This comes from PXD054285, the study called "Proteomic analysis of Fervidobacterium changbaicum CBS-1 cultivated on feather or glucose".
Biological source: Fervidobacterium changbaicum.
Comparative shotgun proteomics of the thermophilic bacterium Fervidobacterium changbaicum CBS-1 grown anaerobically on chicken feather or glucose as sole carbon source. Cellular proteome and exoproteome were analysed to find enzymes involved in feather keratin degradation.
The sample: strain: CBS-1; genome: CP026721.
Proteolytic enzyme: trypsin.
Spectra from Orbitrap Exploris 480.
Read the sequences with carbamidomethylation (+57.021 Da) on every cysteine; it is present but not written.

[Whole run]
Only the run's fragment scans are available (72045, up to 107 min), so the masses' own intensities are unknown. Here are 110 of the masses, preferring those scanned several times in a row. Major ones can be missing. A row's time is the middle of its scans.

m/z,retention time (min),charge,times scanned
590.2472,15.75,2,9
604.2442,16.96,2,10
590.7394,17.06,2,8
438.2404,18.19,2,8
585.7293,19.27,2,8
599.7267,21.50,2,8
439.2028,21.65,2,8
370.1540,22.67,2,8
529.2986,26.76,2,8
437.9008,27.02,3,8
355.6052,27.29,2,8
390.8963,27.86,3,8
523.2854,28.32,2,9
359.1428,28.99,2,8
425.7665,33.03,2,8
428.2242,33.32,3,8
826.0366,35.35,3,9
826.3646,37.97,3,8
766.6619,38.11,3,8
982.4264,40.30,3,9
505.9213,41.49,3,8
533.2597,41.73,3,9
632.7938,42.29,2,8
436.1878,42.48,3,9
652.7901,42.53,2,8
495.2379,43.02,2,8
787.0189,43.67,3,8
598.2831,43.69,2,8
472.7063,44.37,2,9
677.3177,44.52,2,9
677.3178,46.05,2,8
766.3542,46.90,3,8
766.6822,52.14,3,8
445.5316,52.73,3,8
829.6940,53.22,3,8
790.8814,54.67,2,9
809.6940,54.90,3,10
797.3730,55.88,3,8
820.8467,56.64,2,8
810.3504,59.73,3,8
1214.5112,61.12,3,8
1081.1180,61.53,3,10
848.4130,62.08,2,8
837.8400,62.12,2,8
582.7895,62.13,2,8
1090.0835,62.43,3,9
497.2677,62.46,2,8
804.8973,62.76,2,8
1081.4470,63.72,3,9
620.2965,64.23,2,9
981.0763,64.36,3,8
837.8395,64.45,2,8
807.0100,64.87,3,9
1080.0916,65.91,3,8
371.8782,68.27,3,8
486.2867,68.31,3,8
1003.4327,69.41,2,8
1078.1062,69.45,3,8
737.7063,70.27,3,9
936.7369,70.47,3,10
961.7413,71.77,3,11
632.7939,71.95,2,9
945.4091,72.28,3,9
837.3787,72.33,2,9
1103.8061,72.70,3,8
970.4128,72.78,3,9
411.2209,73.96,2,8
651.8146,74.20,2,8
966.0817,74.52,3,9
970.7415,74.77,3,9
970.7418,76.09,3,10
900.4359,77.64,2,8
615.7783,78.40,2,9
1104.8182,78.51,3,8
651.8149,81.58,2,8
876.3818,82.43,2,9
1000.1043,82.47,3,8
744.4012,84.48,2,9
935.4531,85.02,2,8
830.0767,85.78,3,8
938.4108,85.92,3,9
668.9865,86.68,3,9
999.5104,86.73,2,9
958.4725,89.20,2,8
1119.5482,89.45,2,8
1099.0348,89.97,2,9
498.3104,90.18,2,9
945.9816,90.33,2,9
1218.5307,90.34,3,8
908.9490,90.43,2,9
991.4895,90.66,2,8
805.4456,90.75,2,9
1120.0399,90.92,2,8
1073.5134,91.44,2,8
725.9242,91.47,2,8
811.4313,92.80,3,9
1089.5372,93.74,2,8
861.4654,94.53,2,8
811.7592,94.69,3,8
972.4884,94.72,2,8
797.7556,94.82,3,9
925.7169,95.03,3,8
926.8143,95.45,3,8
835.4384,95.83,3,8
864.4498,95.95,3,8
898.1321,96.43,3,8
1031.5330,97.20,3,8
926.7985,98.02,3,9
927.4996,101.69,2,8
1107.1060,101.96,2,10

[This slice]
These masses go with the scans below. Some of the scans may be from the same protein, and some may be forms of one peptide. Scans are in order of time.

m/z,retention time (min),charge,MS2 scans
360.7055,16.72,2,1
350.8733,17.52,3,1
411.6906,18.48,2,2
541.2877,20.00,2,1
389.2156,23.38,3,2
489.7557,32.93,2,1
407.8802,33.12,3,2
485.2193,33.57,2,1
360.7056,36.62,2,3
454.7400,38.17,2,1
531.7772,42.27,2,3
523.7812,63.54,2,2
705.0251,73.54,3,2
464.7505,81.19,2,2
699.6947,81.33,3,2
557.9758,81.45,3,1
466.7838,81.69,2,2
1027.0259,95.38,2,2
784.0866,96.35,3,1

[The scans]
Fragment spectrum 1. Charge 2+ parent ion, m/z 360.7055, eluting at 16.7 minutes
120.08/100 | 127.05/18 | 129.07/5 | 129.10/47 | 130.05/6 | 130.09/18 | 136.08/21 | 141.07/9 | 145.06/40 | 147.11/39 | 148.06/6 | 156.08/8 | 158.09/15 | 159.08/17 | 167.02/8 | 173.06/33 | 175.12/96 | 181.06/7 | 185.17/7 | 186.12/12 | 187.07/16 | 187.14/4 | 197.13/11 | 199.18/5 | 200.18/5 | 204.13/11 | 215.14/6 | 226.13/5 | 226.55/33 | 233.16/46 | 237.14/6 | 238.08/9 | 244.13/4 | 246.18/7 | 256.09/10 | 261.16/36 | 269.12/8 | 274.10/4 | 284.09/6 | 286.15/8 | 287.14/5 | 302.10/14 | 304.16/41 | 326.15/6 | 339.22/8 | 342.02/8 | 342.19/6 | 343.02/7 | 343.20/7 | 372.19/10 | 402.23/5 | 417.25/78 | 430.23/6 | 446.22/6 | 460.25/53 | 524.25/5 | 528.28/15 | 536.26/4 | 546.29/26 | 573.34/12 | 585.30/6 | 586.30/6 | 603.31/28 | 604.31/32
Peptide: FIAQGGK
P(correct): 95%
Annotated peaks: y1 at 147.11 | y2 at 204.13 | y6 at 573.34 | b2 at 261.16 | b4 at 460.25 | y1-H2O at 129.10 | y1-NH3 at 130.09 | y2-H2O at 186.12 | y3-NH3 at 244.13 | y4-NH3 at 372.19 | a2 at 233.16 | imm F at 120.08

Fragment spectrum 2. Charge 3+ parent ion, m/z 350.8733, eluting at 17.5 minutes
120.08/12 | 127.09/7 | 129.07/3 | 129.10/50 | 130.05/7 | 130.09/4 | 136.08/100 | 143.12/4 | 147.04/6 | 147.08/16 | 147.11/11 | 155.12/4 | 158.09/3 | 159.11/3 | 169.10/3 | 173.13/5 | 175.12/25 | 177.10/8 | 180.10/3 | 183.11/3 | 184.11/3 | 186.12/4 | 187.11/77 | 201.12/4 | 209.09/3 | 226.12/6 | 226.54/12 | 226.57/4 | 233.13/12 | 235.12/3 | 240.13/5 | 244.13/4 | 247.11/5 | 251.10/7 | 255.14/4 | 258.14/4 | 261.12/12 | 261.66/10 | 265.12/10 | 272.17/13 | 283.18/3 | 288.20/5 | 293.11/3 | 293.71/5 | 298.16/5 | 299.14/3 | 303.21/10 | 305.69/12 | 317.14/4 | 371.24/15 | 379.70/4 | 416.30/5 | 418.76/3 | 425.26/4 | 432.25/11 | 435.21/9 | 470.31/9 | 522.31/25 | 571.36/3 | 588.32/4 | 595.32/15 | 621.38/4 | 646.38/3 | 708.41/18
Peptide: VDKSVPHLR
P(correct): 99%
Annotated peaks: y1 at 175.12 | y2 at 288.20 | y3 at 425.26 | y4 at 522.31 | y4^2 at 261.66 | y5 at 621.38 | y6 at 708.41 | y7^2 at 418.76 | y1-NH3 at 158.09 | a2 at 187.11

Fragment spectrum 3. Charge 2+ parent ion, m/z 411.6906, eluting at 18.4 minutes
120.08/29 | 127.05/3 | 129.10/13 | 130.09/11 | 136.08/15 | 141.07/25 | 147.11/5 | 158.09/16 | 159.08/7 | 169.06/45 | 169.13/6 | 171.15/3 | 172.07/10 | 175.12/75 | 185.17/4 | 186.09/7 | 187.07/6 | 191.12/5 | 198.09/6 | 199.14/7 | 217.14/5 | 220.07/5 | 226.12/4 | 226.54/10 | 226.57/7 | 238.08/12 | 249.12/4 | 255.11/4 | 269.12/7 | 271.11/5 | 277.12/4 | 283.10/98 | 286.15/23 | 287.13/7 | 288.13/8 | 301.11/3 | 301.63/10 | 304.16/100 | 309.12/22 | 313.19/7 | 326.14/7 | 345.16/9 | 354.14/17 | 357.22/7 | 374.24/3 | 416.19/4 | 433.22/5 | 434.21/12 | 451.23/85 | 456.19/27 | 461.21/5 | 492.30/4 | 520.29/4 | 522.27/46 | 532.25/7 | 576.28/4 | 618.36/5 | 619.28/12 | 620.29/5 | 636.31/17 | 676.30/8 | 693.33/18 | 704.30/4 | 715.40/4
Peptide: EGNAFER
P(correct): 99%
Annotated peaks: y1 at 175.12 | y2 at 304.16 | y3 at 451.23 | y4 at 522.27 | y5 at 636.31 | y6 at 693.33 | b2 at 187.07 | b3 at 301.11 | y1-NH3 at 158.09 | y2-H2O at 286.15 | y2-NH3 at 287.13 | y3-H2O at 433.22 | y5-NH3 at 619.28 | y6-NH3 at 676.30 | b2-H2O at 169.06 | b3-H2O at 283.10 | b4-H2O at 354.14 | a2 at 159.08 | int. GN at 172.07 | int. NA at 186.09 | int. FE-CO at 249.12 | int. FE at 277.12 | imm F at 120.08

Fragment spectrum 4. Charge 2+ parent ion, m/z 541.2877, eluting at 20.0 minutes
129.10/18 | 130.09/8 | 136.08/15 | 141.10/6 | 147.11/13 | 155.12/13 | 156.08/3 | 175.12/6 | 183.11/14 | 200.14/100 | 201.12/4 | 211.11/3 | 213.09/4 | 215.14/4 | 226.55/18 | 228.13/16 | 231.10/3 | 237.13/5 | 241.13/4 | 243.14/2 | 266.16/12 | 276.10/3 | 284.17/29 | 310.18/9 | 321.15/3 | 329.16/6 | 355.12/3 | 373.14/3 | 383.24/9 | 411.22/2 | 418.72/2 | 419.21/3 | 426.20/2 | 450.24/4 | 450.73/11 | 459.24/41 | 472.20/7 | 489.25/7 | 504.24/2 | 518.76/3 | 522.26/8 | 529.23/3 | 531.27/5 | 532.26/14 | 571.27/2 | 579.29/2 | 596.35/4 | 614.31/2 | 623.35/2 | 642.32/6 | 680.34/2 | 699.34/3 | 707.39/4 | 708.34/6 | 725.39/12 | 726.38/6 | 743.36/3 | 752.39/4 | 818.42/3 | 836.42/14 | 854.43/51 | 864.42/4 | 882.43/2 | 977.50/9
Peptide: NIEENVVHK
P(correct): 85%
Competing matches: other (15%)
Annotated peaks: y1 at 147.11 | y2 at 284.17 | y3 at 383.24 | y5 at 596.35 | y6 at 725.39 | y7 at 854.43 | b2 at 228.13 | b6 at 699.34 | y1-H2O at 129.10 | y1-NH3 at 130.09 | y2-H2O at 266.16 | y6-H2O at 707.39 | y7-H2O at 836.42 | y7-H2O^2 at 418.72 | y7-NH3^2 at 419.21 | b2-NH3 at 211.11 | a2 at 200.14 | int. IE-CO at 215.14 | int. VH at 237.13 | int. IE at 243.14 | int. EEN-H2O at 355.12 | int. EEN at 373.14 | int. EENV at 472.20

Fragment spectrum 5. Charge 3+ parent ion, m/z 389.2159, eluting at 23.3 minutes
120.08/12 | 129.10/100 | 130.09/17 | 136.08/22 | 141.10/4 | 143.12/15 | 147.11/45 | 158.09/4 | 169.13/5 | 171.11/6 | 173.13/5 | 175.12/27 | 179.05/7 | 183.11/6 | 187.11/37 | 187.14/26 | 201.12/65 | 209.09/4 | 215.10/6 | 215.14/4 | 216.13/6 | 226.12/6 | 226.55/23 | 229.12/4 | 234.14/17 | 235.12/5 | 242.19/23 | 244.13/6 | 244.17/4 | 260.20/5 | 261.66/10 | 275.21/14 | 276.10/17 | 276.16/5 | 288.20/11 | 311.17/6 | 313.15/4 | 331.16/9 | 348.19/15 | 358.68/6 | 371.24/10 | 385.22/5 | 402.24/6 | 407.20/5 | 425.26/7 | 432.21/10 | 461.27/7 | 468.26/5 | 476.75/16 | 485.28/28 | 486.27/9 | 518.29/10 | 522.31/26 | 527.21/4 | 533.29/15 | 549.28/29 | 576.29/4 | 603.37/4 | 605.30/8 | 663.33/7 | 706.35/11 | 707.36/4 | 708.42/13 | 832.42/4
Relative to scan 2, this peptide measures about 115.03 Da heavier. Recurring here: scan 2's y1, y2, y3, y4, y4^2 and y6.
Peptide: DVDKSVPHLR
P(correct): 99%
Annotated peaks: y1 at 175.12 | y2 at 288.20 | y3 at 425.26 | y4 at 522.31 | y4^2 at 261.66 | y6 at 708.42 | b2 at 215.10 | y1-NH3 at 158.09 | a2 at 187.11
Probably co-isolated: TIRDYGLNSK [z=3] - y1 at 147.11 | b2 at 215.14 | y2 at 234.14 | y3 at 348.19 | b3 at 371.24 | y4 at 461.27 | y5 at 518.29 | b6 at 706.35

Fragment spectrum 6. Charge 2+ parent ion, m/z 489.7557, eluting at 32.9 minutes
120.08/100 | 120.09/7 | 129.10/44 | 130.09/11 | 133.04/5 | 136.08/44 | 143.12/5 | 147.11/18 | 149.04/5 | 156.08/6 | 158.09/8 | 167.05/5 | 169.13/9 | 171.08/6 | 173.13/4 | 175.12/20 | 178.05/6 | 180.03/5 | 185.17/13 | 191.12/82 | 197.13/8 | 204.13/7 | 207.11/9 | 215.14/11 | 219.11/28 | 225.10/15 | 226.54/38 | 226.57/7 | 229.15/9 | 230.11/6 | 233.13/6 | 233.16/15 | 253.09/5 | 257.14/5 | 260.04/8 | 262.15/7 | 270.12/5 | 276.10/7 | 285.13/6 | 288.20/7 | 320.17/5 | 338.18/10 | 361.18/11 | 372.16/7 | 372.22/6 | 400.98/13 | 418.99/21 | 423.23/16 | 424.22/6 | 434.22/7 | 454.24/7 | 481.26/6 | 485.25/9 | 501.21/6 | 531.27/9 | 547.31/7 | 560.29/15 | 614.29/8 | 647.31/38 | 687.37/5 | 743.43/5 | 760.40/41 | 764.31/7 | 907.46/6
Peptide: AFISHFEK
P(correct): 99%
Annotated peaks: y1 at 147.11 | y3 at 423.23 | y4 at 560.29 | y5 at 647.31 | y6 at 760.40 | y7 at 907.46 | y7^2 at 454.24 | b2 at 219.11 | y1-H2O at 129.10 | y1-NH3 at 130.09 | a2 at 191.12 | int. SH at 225.10 | int. HF-CO at 257.14 | int. HF at 285.13 | int. ISH-H2O at 320.17 | int. ISH at 338.18 | int. SHF at 372.16 | int. FISH at 485.25 | int. SHFE at 501.21 | imm F at 120.08

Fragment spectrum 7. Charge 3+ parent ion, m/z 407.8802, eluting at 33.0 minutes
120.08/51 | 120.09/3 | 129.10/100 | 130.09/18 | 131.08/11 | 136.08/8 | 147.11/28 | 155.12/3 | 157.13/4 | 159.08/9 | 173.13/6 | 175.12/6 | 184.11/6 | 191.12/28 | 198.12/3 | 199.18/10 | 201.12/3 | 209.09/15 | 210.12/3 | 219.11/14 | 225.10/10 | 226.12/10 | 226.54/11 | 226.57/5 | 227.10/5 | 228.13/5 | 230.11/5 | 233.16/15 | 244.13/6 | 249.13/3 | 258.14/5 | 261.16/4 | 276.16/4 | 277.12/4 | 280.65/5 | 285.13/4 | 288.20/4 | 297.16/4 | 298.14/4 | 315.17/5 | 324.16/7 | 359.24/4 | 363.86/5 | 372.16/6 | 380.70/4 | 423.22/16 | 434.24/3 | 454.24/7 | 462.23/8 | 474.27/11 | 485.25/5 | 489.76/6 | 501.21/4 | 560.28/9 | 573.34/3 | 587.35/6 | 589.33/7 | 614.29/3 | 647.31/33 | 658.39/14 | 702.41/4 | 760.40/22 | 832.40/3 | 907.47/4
Compared with scan 6, the neutral mass is about 243.12 Da heavier. Recurring here: scan 6's y1, y3, y4, y5, y6, y7 and y7^2. Shifted by that mass: scan 6's b2 to 462.23 (b4 here).
Peptide: DKAFISHFEK
P(correct): 99%
Annotated peaks: y1 at 147.11 | y2 at 276.16 | y3 at 423.22 | y4 at 560.28 | y4^2 at 280.65 | y5 at 647.31 | y5^2 at 324.16 | y6 at 760.40 | y6^2 at 380.70 | y7 at 907.47 | y7^2 at 454.24 | y8^2 at 489.76 | b2 at 244.13 | b3 at 315.17 | b4 at 462.23 | y1-H2O at 129.10 | y1-NH3 at 130.09 | y2-H2O at 258.14 | b2-H2O at 226.12 | b2-NH3 at 227.10 | b3-H2O at 297.16 | b3-NH3 at 298.14 | a4 at 434.24 | int. IS-CO at 173.13 | int. AF-CO at 191.12 | int. IS at 201.12 | int. AF at 219.11 | int. SH at 225.10 | int. FI-CO at 233.16 | int. FE-CO at 249.13 | int. FI at 261.16 | int. FE at 277.12 | int. HF at 285.13 | int. SHF at 372.16 | int. FISH at 485.25 | int. SHFE at 501.21 | imm F at 120.08

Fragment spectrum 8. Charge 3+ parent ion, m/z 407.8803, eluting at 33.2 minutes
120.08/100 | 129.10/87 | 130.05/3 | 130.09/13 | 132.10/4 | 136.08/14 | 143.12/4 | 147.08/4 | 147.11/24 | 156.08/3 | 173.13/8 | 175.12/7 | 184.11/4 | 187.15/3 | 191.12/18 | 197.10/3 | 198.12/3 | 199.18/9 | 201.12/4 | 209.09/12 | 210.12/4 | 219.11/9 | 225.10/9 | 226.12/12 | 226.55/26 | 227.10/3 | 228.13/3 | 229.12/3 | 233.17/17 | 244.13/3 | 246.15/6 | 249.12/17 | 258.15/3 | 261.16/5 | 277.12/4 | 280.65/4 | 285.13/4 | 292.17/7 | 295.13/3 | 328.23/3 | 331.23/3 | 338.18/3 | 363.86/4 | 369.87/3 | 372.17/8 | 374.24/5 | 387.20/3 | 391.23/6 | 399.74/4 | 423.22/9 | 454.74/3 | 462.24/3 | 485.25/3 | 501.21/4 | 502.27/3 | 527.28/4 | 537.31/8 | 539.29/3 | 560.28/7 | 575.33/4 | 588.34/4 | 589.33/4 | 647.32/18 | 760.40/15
The same precursor as scan 7 and at about the same time. Recurring here: that scan's b2, b4, y1, y3, y4, y4^2, y5 and y6.
Peptide: DKAFISHFEK
P(correct): 99%
Annotated peaks: y1 at 147.11 | y3 at 423.22 | y4 at 560.28 | y4^2 at 280.65 | y5 at 647.32 | y6 at 760.40 | b2 at 244.13 | b4 at 462.24 | y1-H2O at 129.10 | y1-NH3 at 130.09 | y2-H2O at 258.15 | b2-H2O at 226.12 | b2-NH3 at 227.10 | int. ISH at 338.18 | int. SHF at 372.17 | int. FISH at 485.25 | int. SHFE at 501.21 | imm F at 120.08

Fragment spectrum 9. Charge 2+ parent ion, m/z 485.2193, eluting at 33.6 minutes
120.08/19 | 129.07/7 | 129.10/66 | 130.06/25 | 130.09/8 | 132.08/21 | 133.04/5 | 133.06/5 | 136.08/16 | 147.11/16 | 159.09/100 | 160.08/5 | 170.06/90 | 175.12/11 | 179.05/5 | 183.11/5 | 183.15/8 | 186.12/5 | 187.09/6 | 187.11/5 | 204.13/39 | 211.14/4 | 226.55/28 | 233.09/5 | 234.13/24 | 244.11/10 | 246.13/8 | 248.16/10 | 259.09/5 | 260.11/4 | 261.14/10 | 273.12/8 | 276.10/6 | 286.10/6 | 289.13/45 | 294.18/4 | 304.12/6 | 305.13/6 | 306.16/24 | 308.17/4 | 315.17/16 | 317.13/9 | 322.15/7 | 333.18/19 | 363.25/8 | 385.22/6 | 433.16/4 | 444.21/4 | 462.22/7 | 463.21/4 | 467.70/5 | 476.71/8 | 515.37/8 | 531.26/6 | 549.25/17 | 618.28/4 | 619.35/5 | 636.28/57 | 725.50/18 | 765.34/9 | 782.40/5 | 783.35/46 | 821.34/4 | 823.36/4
Peptide: WFSSEEGK
P(correct): 99%
Annotated peaks: y1 at 147.11 | y2 at 204.13 | y3 at 333.18 | y4 at 462.22 | y5 at 549.25 | y6 at 636.28 | y7 at 783.35 | y1-H2O at 129.10 | y1-NH3 at 130.09 | y2-H2O at 186.12 | y2-NH3 at 187.11 | y3-H2O at 315.17 | y4-H2O at 444.21 | y7-H2O at 765.34 | a2 at 306.16 | parent-NH3^2 at 476.71 | int. EE at 259.09 | int. SSE-H2O at 286.10 | int. SSE at 304.12 | imm F at 120.08 | imm W at 159.09

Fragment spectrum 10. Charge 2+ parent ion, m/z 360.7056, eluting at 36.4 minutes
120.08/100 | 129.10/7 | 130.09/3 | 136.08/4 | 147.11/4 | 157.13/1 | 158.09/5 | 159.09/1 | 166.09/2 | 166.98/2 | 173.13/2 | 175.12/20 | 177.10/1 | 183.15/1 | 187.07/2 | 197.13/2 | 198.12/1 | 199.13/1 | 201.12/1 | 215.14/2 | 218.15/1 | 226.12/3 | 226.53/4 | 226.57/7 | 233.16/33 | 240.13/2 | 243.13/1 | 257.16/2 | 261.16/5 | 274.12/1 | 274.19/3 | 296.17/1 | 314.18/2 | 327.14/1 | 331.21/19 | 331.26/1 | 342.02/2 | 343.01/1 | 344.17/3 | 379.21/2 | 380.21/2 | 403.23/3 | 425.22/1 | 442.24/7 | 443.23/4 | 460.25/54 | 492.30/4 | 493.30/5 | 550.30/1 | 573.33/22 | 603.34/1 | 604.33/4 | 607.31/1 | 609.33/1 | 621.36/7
Same precursor as scan 1, but 20 min later. Shared peaks include scan 1's b2, b4, y1 and y6.
Peptide: FIAQGGK
P(correct): 80%
Competing matches: other (20%)
Annotated peaks: y1 at 147.11 | y6 at 573.33 | b2 at 261.16 | b4 at 460.25 | y1-H2O at 129.10 | y1-NH3 at 130.09 | b3-H2O at 314.18 | b4-H2O at 442.24 | b4-NH3 at 443.23 | a2 at 233.16 | imm F at 120.08

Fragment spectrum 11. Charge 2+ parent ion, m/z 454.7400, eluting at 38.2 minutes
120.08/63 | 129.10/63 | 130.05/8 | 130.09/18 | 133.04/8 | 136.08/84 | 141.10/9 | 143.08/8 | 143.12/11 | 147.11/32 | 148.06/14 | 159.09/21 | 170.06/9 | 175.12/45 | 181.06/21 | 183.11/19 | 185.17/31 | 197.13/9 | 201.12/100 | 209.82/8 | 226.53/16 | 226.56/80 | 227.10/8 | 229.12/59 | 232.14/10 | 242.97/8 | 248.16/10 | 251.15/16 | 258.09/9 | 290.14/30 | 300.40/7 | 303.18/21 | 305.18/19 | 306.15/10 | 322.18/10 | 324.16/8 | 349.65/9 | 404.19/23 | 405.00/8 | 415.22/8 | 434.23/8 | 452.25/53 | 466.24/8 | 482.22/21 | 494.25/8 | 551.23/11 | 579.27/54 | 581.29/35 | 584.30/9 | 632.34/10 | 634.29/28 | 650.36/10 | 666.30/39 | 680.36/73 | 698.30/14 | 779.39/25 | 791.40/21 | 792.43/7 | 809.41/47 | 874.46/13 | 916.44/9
Peptide: VEVEFGTK
P(correct): 99%
Annotated peaks: y1 at 147.11 | y2 at 248.16 | y3 at 305.18 | y4 at 452.25 | y5 at 581.29 | y6 at 680.36 | y7 at 809.41 | b2 at 229.12 | y1-H2O at 129.10 | y1-NH3 at 130.09 | y4-H2O at 434.23 | y7-H2O at 791.40 | a2 at 201.12 | imm F at 120.08

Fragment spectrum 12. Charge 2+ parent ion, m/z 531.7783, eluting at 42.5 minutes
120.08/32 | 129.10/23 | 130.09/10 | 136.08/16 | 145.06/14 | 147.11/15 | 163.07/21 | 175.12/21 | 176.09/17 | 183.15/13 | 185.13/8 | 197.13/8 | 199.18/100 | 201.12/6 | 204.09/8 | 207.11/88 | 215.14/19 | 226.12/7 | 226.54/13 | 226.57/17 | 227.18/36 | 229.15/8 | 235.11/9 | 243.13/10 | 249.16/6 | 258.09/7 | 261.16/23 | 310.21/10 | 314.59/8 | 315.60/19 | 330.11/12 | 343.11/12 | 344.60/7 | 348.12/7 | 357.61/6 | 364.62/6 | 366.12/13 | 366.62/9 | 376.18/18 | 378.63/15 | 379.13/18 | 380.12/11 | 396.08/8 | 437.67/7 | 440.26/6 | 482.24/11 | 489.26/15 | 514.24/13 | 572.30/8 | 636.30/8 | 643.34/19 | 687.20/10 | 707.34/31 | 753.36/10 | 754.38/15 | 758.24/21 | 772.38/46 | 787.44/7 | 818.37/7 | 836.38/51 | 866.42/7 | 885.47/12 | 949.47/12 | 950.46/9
Peptide: LLEAM[Oxidation]LDGGK
P(correct): 99%
Annotated peaks: y1 at 147.11 | y3 at 261.16 | y4 at 376.18 | y5 at 489.26 | y6 at 636.30 | y7 at 707.34 | y8 at 836.38 | y9 at 949.47 | b2 at 227.18 | y1-H2O at 129.10 | y1-NH3 at 130.09 | y6-CH4SO at 572.30 | y7-CH4SO at 643.34 | y8-CH4SO at 772.38 | y8-H2O at 818.37 | y9-CH4SO at 885.47 | a2 at 199.18 | int. EAM[Oxidation]-H2O at 330.11 | int. EAM[Oxidation] at 348.12

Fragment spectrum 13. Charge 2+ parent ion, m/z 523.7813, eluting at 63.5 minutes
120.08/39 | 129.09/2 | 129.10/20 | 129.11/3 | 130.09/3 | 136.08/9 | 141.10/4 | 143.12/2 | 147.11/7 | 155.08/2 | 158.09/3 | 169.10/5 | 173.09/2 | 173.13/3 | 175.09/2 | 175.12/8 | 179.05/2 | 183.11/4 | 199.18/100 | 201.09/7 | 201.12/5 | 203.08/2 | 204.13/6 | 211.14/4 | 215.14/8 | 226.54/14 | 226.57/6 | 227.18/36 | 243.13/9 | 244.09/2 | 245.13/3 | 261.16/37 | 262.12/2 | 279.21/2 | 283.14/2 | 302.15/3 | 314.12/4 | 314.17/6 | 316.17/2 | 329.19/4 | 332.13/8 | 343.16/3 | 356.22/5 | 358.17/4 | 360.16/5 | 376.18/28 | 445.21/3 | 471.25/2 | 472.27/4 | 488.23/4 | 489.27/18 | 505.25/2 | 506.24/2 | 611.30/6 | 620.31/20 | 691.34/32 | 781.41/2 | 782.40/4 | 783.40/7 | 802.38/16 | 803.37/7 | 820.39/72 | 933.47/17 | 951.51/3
Against scan 12, this peptide measures about 15.99 Da lighter. Recurring here: that scan's b2, y1, y3, y4 and y5. Moved by the same mass: scan 12's y6 to 620.31, y7 to 691.34, y8 to 820.39, y9 to 933.47.
Peptide: LLEAMLDGGK
P(correct): 99%
Annotated peaks: y1 at 147.11 | y2 at 204.13 | y3 at 261.16 | y4 at 376.18 | y5 at 489.27 | y6 at 620.31 | y7 at 691.34 | y8 at 820.39 | y9 at 933.47 | b2 at 227.18 | b3 at 356.22 | y1-H2O at 129.10 | y1-NH3 at 130.09 | y4-H2O at 358.17 | y5-H2O at 471.25 | y6-NH3^2 at 302.15 | y8-H2O at 802.38 | y8-NH3 at 803.37 | a2 at 199.18 | int. EA-CO at 173.09 | int. AM-CO at 175.09 | int. EA at 201.09 | int. AM at 203.08 | int. LE-CO at 215.14 | int. LE at 243.13 | int. EAM-H2O at 314.12 | int. LEA at 314.17 | int. AML at 316.17 | int. EAM at 332.13 | int. LDGG at 343.16 | int. MLD at 360.16 | int. LEAM at 445.21

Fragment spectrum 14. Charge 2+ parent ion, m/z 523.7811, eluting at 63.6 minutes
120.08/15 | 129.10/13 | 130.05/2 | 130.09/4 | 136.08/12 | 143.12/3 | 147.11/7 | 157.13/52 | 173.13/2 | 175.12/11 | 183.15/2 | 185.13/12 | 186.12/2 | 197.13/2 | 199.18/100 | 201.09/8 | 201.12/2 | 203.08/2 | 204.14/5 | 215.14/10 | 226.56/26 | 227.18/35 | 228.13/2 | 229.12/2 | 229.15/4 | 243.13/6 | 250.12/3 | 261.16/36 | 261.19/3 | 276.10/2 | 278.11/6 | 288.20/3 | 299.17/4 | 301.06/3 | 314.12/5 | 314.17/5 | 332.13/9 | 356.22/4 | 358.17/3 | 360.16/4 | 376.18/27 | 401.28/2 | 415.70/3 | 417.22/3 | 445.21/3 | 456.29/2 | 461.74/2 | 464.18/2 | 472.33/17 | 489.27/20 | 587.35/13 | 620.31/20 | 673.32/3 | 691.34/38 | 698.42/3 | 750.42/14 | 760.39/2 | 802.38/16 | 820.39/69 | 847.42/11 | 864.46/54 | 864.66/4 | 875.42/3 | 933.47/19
Same precursor as scan 13 and at about the same time. Recurring here: scan 13's y2, y3, y4, y5, y6, y7, y8 and y9.
Peptide: LLEAMLDGGK
P(correct): 99%
Annotated peaks: y1 at 147.11 | y2 at 204.14 | y3 at 261.16 | y4 at 376.18 | y5 at 489.27 | y6 at 620.31 | y7 at 691.34 | y8 at 820.39 | y9 at 933.47 | b2 at 227.18 | b3 at 356.22 | y1-H2O at 129.10 | y1-NH3 at 130.09 | y2-H2O at 186.12 | y4-H2O at 358.17 | y8-H2O at 802.38 | a2 at 199.18 | int. EA at 201.09 | int. LD-CO at 201.12 | int. AM at 203.08 | int. LE-CO at 215.14 | int. LD at 229.12 | int. LE at 243.13 | int. EAM-H2O at 314.12 | int. LEA at 314.17 | int. EAM at 332.13 | int. MLD at 360.16 | int. LEAM at 445.21

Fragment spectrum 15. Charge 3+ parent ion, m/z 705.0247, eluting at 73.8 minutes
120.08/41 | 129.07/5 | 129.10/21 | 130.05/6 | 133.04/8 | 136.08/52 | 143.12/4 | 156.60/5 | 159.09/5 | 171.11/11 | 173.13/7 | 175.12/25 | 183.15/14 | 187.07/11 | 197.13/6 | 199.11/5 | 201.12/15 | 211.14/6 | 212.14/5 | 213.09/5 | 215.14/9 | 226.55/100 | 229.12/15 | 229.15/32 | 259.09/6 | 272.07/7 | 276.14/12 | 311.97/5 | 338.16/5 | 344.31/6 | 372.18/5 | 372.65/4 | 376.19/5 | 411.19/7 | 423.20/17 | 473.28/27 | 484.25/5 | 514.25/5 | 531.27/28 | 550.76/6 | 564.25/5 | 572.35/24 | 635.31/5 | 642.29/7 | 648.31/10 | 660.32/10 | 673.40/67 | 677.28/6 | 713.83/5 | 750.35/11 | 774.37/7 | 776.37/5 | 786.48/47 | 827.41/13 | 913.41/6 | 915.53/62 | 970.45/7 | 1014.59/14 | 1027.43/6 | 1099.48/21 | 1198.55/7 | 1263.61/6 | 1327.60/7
Peptide: M[Oxidation]KFPTEYGEVEITVNAIR
P(correct): 99%
Annotated peaks: y1 at 175.12 | y4 at 473.28 | y5 at 572.35 | y6 at 673.40 | y7 at 786.48 | y8 at 915.53 | y9 at 1014.59 | b2 at 276.14 | b3 at 423.20 | b6 at 750.35 | b7 at 913.41 | b8 at 970.45 | b9 at 1099.48 | b10 at 1198.55 | b11 at 1327.60 | int. PT-CO at 171.11 | int. TV-CO at 173.13 | int. GE at 187.07 | int. IT-H2O at 197.13 | int. PT at 199.11 | int. TV at 201.12 | int. IT at 215.14 | int. EV at 229.12 | imm F at 120.08 | imm Y at 136.08

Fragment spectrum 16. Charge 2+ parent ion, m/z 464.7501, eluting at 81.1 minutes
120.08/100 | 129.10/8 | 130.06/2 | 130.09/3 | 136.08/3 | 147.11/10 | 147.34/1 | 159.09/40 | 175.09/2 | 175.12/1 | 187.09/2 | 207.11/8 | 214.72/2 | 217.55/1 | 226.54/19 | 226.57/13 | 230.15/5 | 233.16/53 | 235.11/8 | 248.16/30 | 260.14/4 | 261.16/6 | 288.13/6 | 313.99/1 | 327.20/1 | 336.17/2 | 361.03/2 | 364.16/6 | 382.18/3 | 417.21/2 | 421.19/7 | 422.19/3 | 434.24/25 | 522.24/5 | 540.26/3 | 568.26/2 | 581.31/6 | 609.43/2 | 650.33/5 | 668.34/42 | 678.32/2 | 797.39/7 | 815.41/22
Peptide: LFSFWTK
P(correct): 99%
Annotated peaks: y1 at 147.11 | y2 at 248.16 | y3 at 434.24 | y4 at 581.31 | y5 at 668.34 | y6 at 815.41 | b2 at 261.16 | y1-H2O at 129.10 | y1-NH3 at 130.09 | y2-H2O at 230.15 | y3-NH3 at 417.21 | y5-H2O at 650.33 | y6-H2O at 797.39 | a2 at 233.16 | int. FS-CO at 207.11 | int. FS at 235.11 | int. WT-CO at 260.14 | int. WT at 288.13 | int. SFW at 421.19 | int. FSFW at 568.26 | imm F at 120.08 | imm W at 159.09

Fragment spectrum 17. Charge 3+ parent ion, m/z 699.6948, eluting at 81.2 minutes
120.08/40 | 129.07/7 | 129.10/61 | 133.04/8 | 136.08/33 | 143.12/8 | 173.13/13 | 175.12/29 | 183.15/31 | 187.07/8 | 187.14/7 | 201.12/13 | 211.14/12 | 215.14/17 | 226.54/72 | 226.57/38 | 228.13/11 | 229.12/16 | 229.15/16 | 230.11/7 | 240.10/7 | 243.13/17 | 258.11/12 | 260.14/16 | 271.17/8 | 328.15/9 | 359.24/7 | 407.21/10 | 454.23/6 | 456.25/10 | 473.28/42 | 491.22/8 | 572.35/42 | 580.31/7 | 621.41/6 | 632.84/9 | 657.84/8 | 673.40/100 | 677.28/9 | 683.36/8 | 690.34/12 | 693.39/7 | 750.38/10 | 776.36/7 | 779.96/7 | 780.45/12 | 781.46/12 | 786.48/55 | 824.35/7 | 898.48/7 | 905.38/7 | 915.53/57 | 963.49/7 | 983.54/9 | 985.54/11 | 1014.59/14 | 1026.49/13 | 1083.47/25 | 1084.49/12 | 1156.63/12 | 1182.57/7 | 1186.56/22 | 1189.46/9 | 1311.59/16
Against scan 15, the neutral mass is about 15.99 Da lighter. The peaks in common include that scan's y1, y4, y5, y6, y7, y8 and y9. Shifted by that mass: scan 15's b2 to 260.14, b3 to 407.21, b9 to 1083.47, b11 to 1311.59.
Peptide: MKFPTEYGEVEITVNAIR
P(correct): 99%
Annotated peaks: y1 at 175.12 | y3 at 359.24 | y4 at 473.28 | y5 at 572.35 | y6 at 673.40 | y7 at 786.48 | y8 at 915.53 | y9 at 1014.59 | b2 at 260.14 | b3 at 407.21 | b9 at 1083.47 | b11 at 1311.59 | y2-NH3 at 271.17 | y4-NH3 at 456.25 | int. TV-CO at 173.13 | int. GE at 187.07 | int. IT-CO at 187.14 | int. TV at 201.12 | int. IT at 215.14 | int. EV at 229.12 | int. EI at 243.13 | int. PTE at 328.15 | int. PTEYGE at 677.28 | imm F at 120.08 | imm Y at 136.08

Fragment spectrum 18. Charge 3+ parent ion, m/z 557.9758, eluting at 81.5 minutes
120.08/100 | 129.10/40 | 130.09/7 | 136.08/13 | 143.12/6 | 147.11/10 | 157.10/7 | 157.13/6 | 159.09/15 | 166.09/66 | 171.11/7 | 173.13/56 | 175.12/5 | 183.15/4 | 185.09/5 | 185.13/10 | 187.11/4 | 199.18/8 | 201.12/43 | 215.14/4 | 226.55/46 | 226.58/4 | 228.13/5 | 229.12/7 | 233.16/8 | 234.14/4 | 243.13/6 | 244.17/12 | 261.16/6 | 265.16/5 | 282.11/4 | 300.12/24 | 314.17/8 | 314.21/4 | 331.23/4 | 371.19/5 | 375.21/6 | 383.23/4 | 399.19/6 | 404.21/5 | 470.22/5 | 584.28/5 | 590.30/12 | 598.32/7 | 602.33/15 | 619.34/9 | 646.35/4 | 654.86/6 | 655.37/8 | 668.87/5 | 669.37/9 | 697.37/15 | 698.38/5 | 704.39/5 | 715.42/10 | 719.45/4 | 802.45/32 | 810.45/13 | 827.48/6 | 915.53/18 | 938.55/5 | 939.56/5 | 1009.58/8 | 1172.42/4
Peptide: FLEHGLLKPSDVAVF
P(correct): 99%
Annotated peaks: y1 at 166.09 | y2 at 265.16 | b2 at 261.16 | b5 at 584.28 | b6 at 697.37 | b7 at 810.45 | b8 at 938.55 | b11^2 at 619.34 | b12^2 at 668.87 | b13^2 at 704.39 | a2 at 233.16 | a6 at 669.37 | int. PSD-H2O at 282.11 | int. PSD at 300.12 | int. PSDV at 399.19 | imm F at 120.08

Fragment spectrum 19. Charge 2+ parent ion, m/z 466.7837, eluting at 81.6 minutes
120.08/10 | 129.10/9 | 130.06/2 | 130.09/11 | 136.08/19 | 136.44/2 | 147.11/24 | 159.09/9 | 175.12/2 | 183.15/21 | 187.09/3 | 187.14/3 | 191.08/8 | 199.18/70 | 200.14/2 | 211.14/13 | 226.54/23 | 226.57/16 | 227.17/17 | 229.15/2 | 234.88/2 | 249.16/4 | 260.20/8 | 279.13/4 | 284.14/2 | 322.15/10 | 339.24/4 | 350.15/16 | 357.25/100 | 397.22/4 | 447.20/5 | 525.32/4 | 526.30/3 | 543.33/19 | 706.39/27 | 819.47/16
Peptide: LLYWPIK
P(correct): 99%
Annotated peaks: y1 at 147.11 | y2 at 260.20 | y3 at 357.25 | y4 at 543.33 | y5 at 706.39 | y6 at 819.47 | b2 at 227.17 | y1-H2O at 129.10 | y1-NH3 at 130.09 | y3-H2O at 339.24 | y4-NH3 at 526.30 | a2 at 199.18 | int. PI-CO at 183.15 | int. PI at 211.14 | int. WP at 284.14 | int. YW-CO at 322.15 | int. YW at 350.15 | int. WPI at 397.22 | int. YWP at 447.20 | imm Y at 136.08 | imm W at 159.09

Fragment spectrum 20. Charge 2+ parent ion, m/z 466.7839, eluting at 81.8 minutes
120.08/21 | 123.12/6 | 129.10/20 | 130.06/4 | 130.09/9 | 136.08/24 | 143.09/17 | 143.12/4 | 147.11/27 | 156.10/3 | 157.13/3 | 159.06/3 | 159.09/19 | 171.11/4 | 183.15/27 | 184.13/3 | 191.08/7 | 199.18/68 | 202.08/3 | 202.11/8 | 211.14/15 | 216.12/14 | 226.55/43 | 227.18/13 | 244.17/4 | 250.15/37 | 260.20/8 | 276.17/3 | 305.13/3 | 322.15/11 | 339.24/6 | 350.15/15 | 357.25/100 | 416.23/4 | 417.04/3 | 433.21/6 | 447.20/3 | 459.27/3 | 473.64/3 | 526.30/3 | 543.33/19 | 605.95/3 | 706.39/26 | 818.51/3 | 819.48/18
The same precursor as scan 19 and at about the same time. Shared peaks include scan 19's b2, y1, y2, y3, y4, y5 and y6.
Peptide: LLYWPIK
P(correct): 99%
Annotated peaks: y1 at 147.11 | y2 at 260.20 | y3 at 357.25 | y4 at 543.33 | y5 at 706.39 | y6 at 819.48 | b2 at 227.18 | y1-H2O at 129.10 | y1-NH3 at 130.09 | y3-H2O at 339.24 | y4-NH3 at 526.30 | a2 at 199.18 | int. PI-CO at 183.15 | int. PI at 211.14 | int. YW-CO at 322.15 | int. YW at 350.15 | int. YWP at 447.20 | imm Y at 136.08 | imm W at 159.09

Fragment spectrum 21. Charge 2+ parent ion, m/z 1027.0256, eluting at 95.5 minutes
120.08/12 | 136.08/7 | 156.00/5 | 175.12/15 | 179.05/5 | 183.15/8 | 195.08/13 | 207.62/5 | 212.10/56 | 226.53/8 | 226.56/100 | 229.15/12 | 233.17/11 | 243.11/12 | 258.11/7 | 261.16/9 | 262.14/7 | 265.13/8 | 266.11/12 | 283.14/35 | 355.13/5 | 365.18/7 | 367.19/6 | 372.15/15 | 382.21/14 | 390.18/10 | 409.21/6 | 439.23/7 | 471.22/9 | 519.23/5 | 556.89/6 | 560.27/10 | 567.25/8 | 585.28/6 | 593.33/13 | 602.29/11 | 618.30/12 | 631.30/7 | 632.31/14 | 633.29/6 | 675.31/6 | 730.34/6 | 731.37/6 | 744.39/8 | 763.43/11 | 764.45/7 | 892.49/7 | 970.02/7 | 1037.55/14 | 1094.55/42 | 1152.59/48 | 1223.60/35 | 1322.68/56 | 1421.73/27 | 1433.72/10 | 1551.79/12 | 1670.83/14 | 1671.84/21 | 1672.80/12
Peptide: NPAVGYQGLPYEGIALFDK as its M+1 isotope
P(correct): 99%
Annotated peaks: y2 at 262.14 | y3 at 409.21 | y5 at 593.33 | y7 at 763.43 | y10 at 1152.59 | y12 at 1322.68 | y15 at 1670.83 | b2 at 212.10 | b3 at 283.14 | b4 at 382.21 | b5 at 439.23 | b6 at 602.29 | b7 at 730.34 | y13-NH3 at 1433.72 | b2-NH3 at 195.08 | b3-H2O at 265.13 | b3-NH3 at 266.11 | b4-NH3 at 365.18 | int. LF-CO at 233.17 | int. LF at 261.16 | int. PYEGI at 560.27 | int. PYEGIA at 631.30 | imm F at 120.08 | imm Y at 136.08 | int. PYEGIA isotope at 632.31 | y15 isotope at 1671.84

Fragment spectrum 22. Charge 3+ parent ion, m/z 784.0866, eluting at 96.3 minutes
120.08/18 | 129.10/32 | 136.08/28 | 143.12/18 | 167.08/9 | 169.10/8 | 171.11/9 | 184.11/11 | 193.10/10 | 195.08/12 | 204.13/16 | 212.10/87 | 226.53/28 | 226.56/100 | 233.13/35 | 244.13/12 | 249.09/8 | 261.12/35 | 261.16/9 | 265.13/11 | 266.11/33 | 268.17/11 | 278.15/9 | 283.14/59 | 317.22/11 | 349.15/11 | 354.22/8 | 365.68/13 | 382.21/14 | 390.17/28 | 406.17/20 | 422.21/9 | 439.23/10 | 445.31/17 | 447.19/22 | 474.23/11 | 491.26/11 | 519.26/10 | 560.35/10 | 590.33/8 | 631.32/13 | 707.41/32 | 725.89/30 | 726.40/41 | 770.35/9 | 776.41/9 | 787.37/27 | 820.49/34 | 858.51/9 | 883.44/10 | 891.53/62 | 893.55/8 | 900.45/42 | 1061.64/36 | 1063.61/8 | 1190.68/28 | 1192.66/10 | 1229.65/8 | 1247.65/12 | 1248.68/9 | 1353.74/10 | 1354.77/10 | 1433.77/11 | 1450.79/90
Peptide: NPAVGYQGLPYEGIALFDKLGK
P(correct): 99%
Annotated peaks: y2 at 204.13 | y3 at 317.22 | y4 at 445.31 | y6 at 707.41 | y7 at 820.49 | y8 at 891.53 | y10 at 1061.64 | y11 at 1190.68 | y12 at 1353.74 | y13 at 1450.79 | y13^2 at 725.89 | b2 at 212.10 | b3 at 283.14 | b4 at 382.21 | b5 at 439.23 | b8 at 787.37 | b9 at 900.45 | y1-H2O at 129.10 | y13-NH3 at 1433.77 | b2-NH3 at 195.08 | b3-H2O at 265.13 | b3-NH3 at 266.11 | b5-NH3 at 422.21 | b8-NH3 at 770.35 | a2 at 184.11 | int. AV-CO at 143.12 | int. PA at 169.10 | int. AV at 171.11 | int. PY-CO at 233.13 | int. DK at 244.13 | int. PY at 261.12 | int. PAV at 268.17 | int. GYQ at 349.15 | int. PYE at 390.17 | int. GYQG at 406.17 | int. PYEG at 447.19 | imm F at 120.08 | imm Y at 136.08 | y13^2 isotope at 726.40

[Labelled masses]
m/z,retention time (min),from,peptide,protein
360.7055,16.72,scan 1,FIAQGGK,Uncharacterized protein (A0AAE5XDH5)
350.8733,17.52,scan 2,VDKSVPHLR,Uncharacterized protein (A0AAE5XDH5)
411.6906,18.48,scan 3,EGNAFER,Uncharacterized protein (A0AAE5XDH5)
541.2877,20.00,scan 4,NIEENVVHK,Asp23/Gls24 family envelope stress response protein (A0ABX5QT55)
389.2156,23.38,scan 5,DVDKSVPHLR,Uncharacterized protein (A0AAE5XDH5)
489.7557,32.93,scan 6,AFISHFEK,Uncharacterized protein (A0AAE5XDH5)
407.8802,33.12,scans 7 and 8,DKAFISHFEK,Uncharacterized protein (A0AAE5XDH5)
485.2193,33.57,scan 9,WFSSEEGK,Asp23/Gls24 family envelope stress response protein (A0ABX5QT55)
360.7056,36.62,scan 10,FIAQGGK (uncertain),"Uncharacterized protein (A0AAE5XDH5), if the peptide is right"
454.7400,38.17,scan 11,VEVEFGTK,Asp23/Gls24 family envelope stress response protein (A0ABX5QT55)
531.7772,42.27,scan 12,LLEAM[Oxidation]LDGGK,Uncharacterized protein (A0AAE5XDH5)
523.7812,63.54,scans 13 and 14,LLEAMLDGGK,Uncharacterized protein (A0AAE5XDH5)
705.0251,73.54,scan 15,M[Oxidation]KFPTEYGEVEITVNAIR,Asp23/Gls24 family envelope stress response protein (A0ABX5QT55)
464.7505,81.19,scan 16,LFSFWTK,Uncharacterized protein (A0AAE5XDH5)
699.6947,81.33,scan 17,MKFPTEYGEVEITVNAIR,Asp23/Gls24 family envelope stress response protein (A0ABX5QT55)
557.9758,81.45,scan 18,FLEHGLLKPSDVAVF,Uncharacterized protein (A0AAE5XDH5)
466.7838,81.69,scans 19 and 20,LLYWPIK,Uncharacterized protein (A0AAE5XDH5)
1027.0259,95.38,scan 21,NPAVGYQGLPYEGIALFDK as its M+1 isotope,Uncharacterized protein (A0AAE5XDH5)
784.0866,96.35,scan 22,NPAVGYQGLPYEGIALFDKLGK,Uncharacterized protein (A0AAE5XDH5)

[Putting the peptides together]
- Scans 1, 2, 3, 5, 6, 7, 8, 12, 13, 14, 16, 18, 19, 20, 21 and 22: 12 peptides of Uncharacterized protein (CBS1_10085, A0AAE5XDH5). These scans cover residues 115-124, 147-153, 179-185, 194-203, 207-223, 252-280 and 311-325 of its 378 residues. Scan 10 may belong here too.
- Scans 4, 9, 11, 15 and 17: 4 peptides of Asp23/Gls24 family envelope stress response protein (CBS1_08245, A0ABX5QT55). These scans cover residues 1-18, 43-50, 67-74 and 81-89 of its 109 residues.